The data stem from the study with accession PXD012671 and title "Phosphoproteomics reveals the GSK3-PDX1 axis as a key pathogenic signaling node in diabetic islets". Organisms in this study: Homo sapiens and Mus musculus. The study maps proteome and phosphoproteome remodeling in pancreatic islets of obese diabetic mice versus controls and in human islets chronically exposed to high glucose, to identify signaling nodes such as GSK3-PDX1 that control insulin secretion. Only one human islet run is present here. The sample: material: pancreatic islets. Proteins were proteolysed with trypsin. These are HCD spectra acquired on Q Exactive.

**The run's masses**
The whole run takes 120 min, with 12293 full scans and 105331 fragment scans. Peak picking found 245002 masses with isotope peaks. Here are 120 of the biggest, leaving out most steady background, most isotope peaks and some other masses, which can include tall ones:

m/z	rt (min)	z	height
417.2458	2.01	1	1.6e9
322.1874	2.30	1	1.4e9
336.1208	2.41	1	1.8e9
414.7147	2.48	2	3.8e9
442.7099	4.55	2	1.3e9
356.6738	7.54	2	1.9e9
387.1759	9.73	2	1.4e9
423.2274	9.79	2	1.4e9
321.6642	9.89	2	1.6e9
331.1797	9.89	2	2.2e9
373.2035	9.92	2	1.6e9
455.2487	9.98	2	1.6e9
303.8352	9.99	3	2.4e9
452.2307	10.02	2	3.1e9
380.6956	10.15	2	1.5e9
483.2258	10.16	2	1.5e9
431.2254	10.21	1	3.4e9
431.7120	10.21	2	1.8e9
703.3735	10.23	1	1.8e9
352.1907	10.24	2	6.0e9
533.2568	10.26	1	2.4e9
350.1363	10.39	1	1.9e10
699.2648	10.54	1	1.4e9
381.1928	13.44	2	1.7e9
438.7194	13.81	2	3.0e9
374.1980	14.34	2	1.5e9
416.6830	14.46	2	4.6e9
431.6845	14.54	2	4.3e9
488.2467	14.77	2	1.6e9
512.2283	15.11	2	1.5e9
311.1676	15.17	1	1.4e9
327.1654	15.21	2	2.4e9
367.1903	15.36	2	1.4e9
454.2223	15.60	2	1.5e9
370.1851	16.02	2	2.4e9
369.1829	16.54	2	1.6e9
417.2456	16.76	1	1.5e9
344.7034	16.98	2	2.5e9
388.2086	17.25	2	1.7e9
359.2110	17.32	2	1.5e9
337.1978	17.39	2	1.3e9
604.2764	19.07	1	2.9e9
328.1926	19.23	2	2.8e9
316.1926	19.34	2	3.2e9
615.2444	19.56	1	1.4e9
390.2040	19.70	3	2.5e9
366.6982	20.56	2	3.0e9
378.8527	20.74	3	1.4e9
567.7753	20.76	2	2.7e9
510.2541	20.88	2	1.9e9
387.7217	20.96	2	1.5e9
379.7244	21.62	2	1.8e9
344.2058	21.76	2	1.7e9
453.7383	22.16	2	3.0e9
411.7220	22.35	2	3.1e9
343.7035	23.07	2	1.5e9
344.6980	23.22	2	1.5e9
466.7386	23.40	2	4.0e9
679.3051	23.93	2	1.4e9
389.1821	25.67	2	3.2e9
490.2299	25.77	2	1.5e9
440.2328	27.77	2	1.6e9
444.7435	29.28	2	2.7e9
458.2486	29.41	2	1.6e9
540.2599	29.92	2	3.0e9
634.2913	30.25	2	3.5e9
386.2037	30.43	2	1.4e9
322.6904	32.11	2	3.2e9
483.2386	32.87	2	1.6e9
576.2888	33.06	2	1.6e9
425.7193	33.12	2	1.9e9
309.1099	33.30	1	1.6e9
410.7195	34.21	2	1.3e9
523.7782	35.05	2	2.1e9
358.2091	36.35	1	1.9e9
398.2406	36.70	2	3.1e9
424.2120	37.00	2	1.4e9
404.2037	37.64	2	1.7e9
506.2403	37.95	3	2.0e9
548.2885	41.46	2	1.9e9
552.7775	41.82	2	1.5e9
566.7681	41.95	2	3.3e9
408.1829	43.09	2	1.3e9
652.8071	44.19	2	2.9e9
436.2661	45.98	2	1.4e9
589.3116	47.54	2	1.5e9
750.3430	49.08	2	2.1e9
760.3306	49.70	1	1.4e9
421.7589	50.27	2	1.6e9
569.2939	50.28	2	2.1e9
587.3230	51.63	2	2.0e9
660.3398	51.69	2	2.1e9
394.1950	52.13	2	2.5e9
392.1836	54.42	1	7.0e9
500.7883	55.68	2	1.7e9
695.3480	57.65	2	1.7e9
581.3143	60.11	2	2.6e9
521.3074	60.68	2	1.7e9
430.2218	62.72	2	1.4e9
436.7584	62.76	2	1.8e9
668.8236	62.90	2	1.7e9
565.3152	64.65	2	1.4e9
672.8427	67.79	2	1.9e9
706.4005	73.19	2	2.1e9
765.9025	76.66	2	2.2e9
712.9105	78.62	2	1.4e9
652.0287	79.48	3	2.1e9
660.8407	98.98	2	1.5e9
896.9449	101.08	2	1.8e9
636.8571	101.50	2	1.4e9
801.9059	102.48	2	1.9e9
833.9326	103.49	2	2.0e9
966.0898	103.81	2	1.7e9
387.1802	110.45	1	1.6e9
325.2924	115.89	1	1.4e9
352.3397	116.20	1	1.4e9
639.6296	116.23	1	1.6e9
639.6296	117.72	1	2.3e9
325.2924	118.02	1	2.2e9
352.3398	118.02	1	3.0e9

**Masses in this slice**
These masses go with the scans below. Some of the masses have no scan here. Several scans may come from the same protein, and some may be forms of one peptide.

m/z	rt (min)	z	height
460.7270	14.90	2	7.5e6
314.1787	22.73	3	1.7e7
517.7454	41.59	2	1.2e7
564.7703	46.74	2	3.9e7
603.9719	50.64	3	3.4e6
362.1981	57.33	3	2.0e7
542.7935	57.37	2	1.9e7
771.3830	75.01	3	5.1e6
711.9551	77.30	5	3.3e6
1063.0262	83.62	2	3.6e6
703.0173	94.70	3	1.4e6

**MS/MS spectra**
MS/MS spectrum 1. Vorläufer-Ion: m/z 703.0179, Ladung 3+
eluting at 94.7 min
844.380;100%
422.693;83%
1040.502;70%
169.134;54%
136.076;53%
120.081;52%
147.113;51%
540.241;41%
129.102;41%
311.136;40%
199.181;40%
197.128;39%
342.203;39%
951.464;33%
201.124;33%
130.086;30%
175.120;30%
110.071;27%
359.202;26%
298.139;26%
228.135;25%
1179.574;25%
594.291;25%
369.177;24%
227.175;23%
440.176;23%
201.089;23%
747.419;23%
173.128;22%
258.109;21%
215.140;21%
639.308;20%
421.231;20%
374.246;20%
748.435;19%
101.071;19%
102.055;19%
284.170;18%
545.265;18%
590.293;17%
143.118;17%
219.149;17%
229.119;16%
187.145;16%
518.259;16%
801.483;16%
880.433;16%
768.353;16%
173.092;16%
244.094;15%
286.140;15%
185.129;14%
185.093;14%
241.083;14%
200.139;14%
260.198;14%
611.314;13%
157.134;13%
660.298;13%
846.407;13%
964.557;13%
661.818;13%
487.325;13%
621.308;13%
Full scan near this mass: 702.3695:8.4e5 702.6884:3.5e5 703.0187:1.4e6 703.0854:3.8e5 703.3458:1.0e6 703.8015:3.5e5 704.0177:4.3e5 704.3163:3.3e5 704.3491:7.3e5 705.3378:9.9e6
Best hit: (pyro)-QSVANGVEISVPVPSDADSPR
Posterior probability: 99%
Other possibilities: none in contention
Protein: AP-1 complex subunit mu-2 (AP1M2, Q9Y6Q5)
Peak identities: 101.071 is imm. Q, 102.055 is imm. E, 175.120 is y1, 286.140 is int GVE, 298.139 is b3, 359.202 is y3, 369.177 is b4, 422.693 is y8++, 540.241 is b6, 545.265 is y5, 611.314 is a7, 639.308 is b7, 660.298 is y6, 768.353 is b8, 844.380 is y8, 1040.502 is y10
Likely also present: LLDIAC(cam)WIHHK [z=2] - 147.113 is y1, 227.175 is b2, 284.170 is y2, 342.203 is b3, 421.231 is y3, 951.464 is y7, 1179.574 is y9

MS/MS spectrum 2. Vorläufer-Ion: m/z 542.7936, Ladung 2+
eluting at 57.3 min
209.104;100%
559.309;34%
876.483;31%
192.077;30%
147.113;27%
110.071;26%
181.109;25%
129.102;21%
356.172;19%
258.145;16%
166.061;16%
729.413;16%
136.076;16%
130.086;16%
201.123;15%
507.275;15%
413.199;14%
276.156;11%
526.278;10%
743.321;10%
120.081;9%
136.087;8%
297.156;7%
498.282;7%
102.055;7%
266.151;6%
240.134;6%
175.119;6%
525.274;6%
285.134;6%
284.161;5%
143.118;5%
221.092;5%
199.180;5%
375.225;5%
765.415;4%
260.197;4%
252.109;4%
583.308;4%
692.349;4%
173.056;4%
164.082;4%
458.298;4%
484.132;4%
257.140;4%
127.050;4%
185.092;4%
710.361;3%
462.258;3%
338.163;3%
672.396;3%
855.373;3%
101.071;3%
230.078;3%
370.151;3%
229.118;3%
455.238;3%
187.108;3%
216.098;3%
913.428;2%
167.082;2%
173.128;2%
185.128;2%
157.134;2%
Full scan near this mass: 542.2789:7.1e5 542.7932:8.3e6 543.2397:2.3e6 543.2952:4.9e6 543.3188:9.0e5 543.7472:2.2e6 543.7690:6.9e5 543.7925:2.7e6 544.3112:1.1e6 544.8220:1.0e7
Best hit: AHFGLPSVEK
Posterior probability: 99%
Other possibilities: none in contention
Protein: AP-1 complex subunit mu-2 (AP1M2, Q9Y6Q5)
Peak identities: 102.055 is imm. E, 110.071 is imm. H, 120.081 is imm. F, 129.102 is y1-H2O, 130.086 is y1-NH3, 147.113 is y1, 167.082 is int PS-H2O, 181.109 is a2, 185.092 is int PS, 187.108 is int SV, 201.123 is int VE-CO, 209.104 is b2, 229.118 is int VE, 257.140 is int HF-CO, 258.145 is y2-H2O, 266.151 is int PSV-H2O, 276.156 is y2, 284.161 is int PSV, 285.134 is int HF, 338.163 is b3-H2O, 356.172 is b3, 375.225 is y3, 455.238 is int HFGL, 462.258 is y4, 498.282 is a5, 507.275 is y9++, 526.278 is b5, 559.309 is y5, 672.396 is y6, 692.349 is b7-H2O, 710.361 is b7, 729.413 is y7, 876.483 is y8

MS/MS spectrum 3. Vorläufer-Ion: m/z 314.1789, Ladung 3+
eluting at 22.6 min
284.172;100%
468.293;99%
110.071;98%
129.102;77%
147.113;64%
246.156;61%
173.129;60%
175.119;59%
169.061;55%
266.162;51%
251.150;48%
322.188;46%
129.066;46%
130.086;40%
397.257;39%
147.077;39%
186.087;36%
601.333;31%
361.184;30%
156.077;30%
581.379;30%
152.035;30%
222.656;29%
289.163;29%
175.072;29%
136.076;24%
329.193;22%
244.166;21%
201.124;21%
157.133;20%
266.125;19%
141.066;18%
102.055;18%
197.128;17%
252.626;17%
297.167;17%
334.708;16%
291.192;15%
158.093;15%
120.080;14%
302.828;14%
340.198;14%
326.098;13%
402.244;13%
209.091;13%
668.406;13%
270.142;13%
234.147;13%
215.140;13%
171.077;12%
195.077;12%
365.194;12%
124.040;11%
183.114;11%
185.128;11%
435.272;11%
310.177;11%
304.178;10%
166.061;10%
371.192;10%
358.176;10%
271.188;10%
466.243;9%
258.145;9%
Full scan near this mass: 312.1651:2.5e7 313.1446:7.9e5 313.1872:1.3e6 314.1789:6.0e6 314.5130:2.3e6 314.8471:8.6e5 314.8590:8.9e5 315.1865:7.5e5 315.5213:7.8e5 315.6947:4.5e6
Best hit: GQSSLALHK
Posterior probability: 99%
Other possibilities: none in contention
Protein: Ras-related protein Ral-B (RALB, P11234)
Peak identities: 110.071 is imm. H, 129.102 is y1-H2O, 130.086 is y1-NH3, 147.113 is y1, 158.093 is a2, 169.061 is b2-NH3, 186.087 is b2, 266.162 is y2-H2O, 284.172 is y2, 291.192 is y5++, 322.188 is int ALH, 334.708 is y6++, 397.257 is y3, 435.272 is int LALH, 468.293 is y4, 581.379 is y5, 668.406 is y6

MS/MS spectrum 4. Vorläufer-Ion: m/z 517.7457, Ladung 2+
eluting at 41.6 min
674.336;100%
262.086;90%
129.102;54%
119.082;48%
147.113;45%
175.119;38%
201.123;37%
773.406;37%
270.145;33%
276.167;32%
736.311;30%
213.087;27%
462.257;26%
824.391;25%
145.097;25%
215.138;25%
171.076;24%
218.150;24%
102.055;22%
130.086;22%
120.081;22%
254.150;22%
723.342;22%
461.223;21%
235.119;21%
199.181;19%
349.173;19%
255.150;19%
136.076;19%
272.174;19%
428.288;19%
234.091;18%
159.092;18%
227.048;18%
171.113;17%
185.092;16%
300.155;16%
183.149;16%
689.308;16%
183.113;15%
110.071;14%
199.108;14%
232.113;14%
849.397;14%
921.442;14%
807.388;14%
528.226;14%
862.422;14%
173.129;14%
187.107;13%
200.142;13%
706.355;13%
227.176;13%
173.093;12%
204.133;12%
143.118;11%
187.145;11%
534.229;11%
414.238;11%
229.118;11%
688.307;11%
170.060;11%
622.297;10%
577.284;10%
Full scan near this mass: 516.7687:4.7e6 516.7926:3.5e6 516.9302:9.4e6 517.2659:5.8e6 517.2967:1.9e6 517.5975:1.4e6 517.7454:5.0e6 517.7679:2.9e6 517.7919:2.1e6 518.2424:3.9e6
Best hit: TC(cam)VPDLSDK
Posterior probability: 99%
Other possibilities: none in contention
Protein: Diacylglycerol kinase alpha (DGKA, P23743)
Peak identities: 129.102 is y1-H2O, 130.086 is y1-NH3, 147.113 is y1, 234.091 is a2, 262.086 is b2, 349.173 is y3, 462.257 is y4, 577.284 is y5, 674.336 is y6, 773.406 is y7

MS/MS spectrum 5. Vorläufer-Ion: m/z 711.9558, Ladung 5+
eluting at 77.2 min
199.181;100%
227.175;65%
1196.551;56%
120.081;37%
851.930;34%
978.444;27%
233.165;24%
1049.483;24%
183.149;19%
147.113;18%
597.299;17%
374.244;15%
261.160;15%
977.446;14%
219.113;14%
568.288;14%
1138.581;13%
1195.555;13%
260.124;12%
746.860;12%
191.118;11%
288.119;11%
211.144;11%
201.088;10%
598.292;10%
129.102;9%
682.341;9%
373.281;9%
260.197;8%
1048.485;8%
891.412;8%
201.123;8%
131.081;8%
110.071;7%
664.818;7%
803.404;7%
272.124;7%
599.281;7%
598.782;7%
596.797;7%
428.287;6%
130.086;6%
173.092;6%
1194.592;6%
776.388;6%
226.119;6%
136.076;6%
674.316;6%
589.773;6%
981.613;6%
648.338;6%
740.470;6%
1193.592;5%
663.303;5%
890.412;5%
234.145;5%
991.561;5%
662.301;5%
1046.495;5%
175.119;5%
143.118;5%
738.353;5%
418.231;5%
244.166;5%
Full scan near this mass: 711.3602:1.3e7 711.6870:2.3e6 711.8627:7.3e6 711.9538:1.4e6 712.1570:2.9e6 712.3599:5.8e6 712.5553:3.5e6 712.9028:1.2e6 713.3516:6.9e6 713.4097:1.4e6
Best hit: FLSAQSHSTSPQGLDSPLPLEGSGAHQVLHNESK
Posterior probability: 90%
Other possibilities: none in contention
Protein: Protein FAM83H (FAM83H, Q6ZRV2)
Peak identities: 110.071 is imm. H, 120.081 is imm. F, 129.102 is y1-H2O, 130.086 is y1-NH3, 147.113 is y1, 173.092 is y3-H2O++, 233.165 is a2, 234.145 is y2, 261.160 is b2, 568.288 is y16+++, 664.818 is b13++, 682.341 is y13++, 738.353 is y14-NH3++, 746.860 is y14++, 803.404 is y15++, 851.930 is y16++, 1046.495 is b10

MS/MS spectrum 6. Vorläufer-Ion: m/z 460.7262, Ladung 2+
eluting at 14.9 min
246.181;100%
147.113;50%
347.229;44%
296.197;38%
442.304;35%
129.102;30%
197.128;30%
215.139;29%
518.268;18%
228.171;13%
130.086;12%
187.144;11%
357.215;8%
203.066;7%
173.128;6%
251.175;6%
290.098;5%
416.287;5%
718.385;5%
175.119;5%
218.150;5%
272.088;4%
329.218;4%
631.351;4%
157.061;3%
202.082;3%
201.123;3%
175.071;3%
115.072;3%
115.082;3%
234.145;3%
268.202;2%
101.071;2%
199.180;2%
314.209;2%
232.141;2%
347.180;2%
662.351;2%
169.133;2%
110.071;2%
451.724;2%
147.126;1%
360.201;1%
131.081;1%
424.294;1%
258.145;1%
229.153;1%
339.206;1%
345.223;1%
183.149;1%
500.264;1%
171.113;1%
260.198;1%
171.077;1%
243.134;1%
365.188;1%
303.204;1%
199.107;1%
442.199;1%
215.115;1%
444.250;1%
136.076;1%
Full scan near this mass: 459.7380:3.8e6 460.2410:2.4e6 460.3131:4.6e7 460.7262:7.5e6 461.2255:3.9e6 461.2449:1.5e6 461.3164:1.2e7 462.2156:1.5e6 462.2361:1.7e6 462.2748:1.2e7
Best hit: SDSLGTQGR
Posterior probability: 90%
Other possibilities: none in contention
Protein: Protein FAM83H (FAM83H, Q6ZRV2)
Peak identities: 101.071 is imm. Q, 175.071 is a2, 175.119 is y1, 203.066 is b2, 215.115 is y2-NH3, 232.141 is y2, 272.088 is b3-H2O, 290.098 is b3, 360.201 is y3, 451.724 is precursor-H2O++, 518.268 is y5, 631.351 is y6, 718.385 is y7

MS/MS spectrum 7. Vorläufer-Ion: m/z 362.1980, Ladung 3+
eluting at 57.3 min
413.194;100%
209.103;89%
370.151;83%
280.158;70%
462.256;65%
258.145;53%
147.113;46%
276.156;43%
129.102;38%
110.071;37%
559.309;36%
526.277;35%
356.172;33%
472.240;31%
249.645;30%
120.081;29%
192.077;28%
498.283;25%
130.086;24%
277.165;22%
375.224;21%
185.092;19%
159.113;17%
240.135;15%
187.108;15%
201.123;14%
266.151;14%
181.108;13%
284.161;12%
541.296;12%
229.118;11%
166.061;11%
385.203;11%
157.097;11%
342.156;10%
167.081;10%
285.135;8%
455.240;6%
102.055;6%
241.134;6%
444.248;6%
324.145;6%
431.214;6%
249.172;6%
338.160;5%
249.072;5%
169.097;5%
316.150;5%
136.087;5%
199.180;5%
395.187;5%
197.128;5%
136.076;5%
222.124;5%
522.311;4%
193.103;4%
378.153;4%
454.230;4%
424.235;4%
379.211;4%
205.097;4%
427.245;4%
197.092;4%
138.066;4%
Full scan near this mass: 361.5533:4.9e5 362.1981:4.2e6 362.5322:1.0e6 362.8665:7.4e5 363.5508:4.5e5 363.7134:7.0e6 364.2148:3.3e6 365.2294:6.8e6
Same neutral mass as scan 2, in a different charge state and at about the same time. Shared peaks include that scan's b2, b3, b5, y1, y2, y3, y4 and y5.
Best hit: AHFGLPSVEK
Posterior probability: 99%
Other possibilities: none in contention
Protein: AP-1 complex subunit mu-2 (AP1M2, Q9Y6Q5)
Peak identities: 102.055 is imm. E, 110.071 is imm. H, 120.081 is imm. F, 129.102 is y1-H2O, 130.086 is y1-NH3, 147.113 is y1, 157.097 is int PS-CO, 159.113 is int SV-CO, 167.081 is int PS-H2O, 169.097 is int SV-H2O, 181.108 is a2, 185.092 is int PS, 187.108 is int SV, 201.123 is int VE-CO, 205.097 is int FG, 209.103 is b2, 229.118 is int VE, 258.145 is y2-H2O, 266.151 is int PSV-H2O, 276.156 is y2, 280.158 is y5++, 284.161 is int PSV, 285.135 is int HF, 316.150 is int SVE, 338.160 is b3-H2O, 342.156 is int HFG, 356.172 is b3, 375.224 is y3, 395.187 is b4-H2O, 413.194 is b4, 444.248 is y4-H2O, 455.240 is int HFGL, 462.256 is y4, 498.283 is a5, 526.277 is b5, 541.296 is y5-H2O, 559.309 is y5

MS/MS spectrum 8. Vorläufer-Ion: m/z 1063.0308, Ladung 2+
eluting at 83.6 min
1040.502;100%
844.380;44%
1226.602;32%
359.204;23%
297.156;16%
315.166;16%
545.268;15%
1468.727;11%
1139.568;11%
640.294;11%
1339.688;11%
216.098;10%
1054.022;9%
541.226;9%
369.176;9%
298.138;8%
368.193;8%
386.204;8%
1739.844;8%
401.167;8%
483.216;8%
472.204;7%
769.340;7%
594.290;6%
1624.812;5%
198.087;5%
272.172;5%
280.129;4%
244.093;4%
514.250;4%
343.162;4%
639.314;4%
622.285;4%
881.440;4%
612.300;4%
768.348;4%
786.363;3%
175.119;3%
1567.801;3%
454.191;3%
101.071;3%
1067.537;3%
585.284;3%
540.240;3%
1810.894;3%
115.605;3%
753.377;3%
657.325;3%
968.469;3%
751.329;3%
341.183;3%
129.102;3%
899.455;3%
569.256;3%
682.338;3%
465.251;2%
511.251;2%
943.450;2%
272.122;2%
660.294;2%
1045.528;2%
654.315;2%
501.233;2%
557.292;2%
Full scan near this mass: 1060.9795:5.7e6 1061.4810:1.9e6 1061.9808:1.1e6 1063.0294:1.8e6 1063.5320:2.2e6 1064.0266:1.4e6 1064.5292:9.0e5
Relative to scan 1, this peptide measures about 18.02 Da heavier. The peaks in common include scan 1's y1, y3, y5, y6, y8 and y10. Shifted by that mass: that scan's b7 to 657.325, b8 to 786.363.
Best hit: QSVAN(deam)GVEISVPVPSDADSPR
Posterior probability: 90%
Other possibilities: none in contention
Protein: AP-1 complex subunit mu-2 (AP1M2, Q9Y6Q5)
Peak identities: 101.071 is a1, 175.119 is y1, 198.087 is b2-H2O, 216.098 is b2, 244.093 is int AN(deam)G, 272.122 is int N(deam)GV, 272.172 is y2, 297.156 is b3-H2O, 298.138 is b3-NH3, 315.166 is b3, 343.162 is int VAN(deam)G, 359.204 is y3, 368.193 is b4-H2O, 369.176 is b4-NH3, 386.204 is b4, 401.167 is int N(deam)GVE, 483.216 is b5-H2O, 501.233 is b5, 540.240 is b6-H2O, 541.226 is b6-NH3, 545.268 is y5, 639.314 is b7-H2O, 640.294 is b7-NH3, 657.325 is b7, 660.294 is y6, 768.348 is b8-H2O, 769.340 is b8-NH3, 786.363 is b8, 844.380 is y8, 881.440 is b9-H2O, 899.455 is b9, 943.450 is y9, 968.469 is b10-H2O, 1040.502 is y10, 1054.022 is precursor-H2O++, 1067.537 is b11-H2O, 1139.568 is y11, 1226.602 is y12, 1339.688 is y13, 1468.727 is y14, 1567.801 is y15, 1624.812 is y16, 1739.844 is y17, 1810.894 is y18

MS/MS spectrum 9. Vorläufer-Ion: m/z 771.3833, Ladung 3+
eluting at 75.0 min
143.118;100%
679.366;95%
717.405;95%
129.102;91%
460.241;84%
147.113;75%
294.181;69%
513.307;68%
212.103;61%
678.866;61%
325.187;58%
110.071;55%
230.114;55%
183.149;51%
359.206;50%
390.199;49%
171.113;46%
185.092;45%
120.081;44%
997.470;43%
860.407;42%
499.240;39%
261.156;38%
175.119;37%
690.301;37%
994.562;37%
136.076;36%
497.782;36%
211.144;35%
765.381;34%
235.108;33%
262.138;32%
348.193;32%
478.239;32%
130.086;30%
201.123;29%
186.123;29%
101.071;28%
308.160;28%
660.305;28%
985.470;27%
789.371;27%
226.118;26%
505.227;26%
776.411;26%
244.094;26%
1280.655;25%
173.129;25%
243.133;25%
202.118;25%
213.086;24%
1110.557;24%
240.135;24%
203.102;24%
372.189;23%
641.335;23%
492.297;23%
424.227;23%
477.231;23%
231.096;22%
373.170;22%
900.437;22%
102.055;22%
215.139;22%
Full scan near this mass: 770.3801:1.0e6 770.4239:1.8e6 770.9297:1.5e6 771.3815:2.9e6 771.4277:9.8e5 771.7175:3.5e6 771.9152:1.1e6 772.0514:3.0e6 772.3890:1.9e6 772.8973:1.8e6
Best hit: QTIGNSC(cam)GTIGLIHAVANN(deam)QDK
Posterior probability: 98%
Other possibilities: none in contention
Protein: Ubiquitin carboxyl-terminal hydrolase isozyme L1 (UCHL1, P09936)
Peak identities: 101.071 is a1, 110.071 is imm. H, 129.102 is y1-H2O, 130.086 is y1-NH3, 147.113 is y1, 202.118 is a2, 212.103 is b2-H2O, 213.086 is b2-NH3, 230.114 is b2, 262.138 is y2, 325.187 is b3-H2O, 372.189 is y3-H2O, 373.170 is y3-NH3, 390.199 is y3, 499.240 is y9++, 505.227 is y4, 690.301 is y6, 765.381 is precursor-H2O+++, 776.411 is y15++, 789.371 is y7, 860.407 is y8, 985.470 is y19++, 997.470 is y9, 1110.557 is y10, 1280.655 is y12

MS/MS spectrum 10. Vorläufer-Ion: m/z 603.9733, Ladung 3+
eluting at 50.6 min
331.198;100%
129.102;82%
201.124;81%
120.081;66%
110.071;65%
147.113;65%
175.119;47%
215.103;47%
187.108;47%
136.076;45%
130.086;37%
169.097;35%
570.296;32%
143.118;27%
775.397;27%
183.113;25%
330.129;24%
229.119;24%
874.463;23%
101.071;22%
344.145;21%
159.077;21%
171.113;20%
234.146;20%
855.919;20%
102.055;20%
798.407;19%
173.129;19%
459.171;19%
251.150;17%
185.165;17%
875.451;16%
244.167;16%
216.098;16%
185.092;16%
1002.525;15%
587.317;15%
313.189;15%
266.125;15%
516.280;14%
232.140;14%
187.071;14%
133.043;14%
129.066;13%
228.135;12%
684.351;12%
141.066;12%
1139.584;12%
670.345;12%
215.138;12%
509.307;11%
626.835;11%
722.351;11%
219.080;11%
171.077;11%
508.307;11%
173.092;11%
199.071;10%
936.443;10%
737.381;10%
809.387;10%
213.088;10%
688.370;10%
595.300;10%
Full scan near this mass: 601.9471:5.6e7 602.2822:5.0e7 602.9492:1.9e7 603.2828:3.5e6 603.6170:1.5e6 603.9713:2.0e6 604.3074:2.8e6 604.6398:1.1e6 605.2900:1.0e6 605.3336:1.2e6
Best hit: VDDLDIHQVSTAGQPSK
Posterior probability: 99%
Other possibilities: none in contention
Protein: Bridge-like lipid transfer protein family member 3A (BLTP3A, Q6BDS2)
Peak identities: 101.071 is imm. Q, 110.071 is imm. H, 129.066 is int AG, 129.102 is y1-H2O, 130.086 is y1-NH3, 147.113 is y1, 173.092 is int TA, 185.092 is int PS, 187.108 is a2, 201.124 is int DL-CO, 215.103 is b2, 228.135 is int QV, 229.119 is int DL, 234.146 is y2, 251.150 is int IH, 266.125 is int HQ, 313.189 is y3-H2O, 330.129 is b3, 331.198 is y3, 344.145 is int DDL, 459.171 is int DDLD, 516.280 is y5, 570.296 is y11++, 587.317 is y6, 626.835 is y12++, 670.345 is y7-H2O, 684.351 is y13++, 688.370 is y7, 775.397 is y8, 798.407 is y15++, 855.919 is y16++, 874.463 is y9, 936.443 is b8, 1002.525 is y10, 1139.584 is y11

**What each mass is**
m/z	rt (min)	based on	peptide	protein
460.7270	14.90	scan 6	SDSLGTQGR	FAM83H
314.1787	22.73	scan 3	GQSSLALHK	RALB
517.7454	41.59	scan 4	TC(cam)VPDLSDK	DGKA
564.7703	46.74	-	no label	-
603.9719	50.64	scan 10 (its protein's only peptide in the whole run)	VDDLDIHQVSTAGQPSK	BLTP3A (rests on one peptide)
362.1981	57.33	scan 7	AHFGLPSVEK	AP1M2
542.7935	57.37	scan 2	AHFGLPSVEK	AP1M2
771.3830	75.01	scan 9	QTIGNSC(cam)GTIGLIHAVANN(deam)QDK	UCHL1
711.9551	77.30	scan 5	FLSAQSHSTSPQGLDSPLPLEGSGAHQVLHNESK	FAM83H
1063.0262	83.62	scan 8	QSVAN(deam)GVEISVPVPSDADSPR	AP1M2
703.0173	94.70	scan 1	(pyro)-QSVANGVEISVPVPSDADSPR	AP1M2

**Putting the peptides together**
- Scans 1, 2, 7 and 8: 2 peptides of AP-1 complex subunit mu-2 (AP1M2, Q9Y6Q5). These scans cover residues 304-324 and 358-367 of its 423 residues.
- Scans 5 and 6: 2 peptides of Protein FAM83H (FAM83H, Q6ZRV2). These scans cover residues 835-868 and 1096-1104 of its 1179 residues.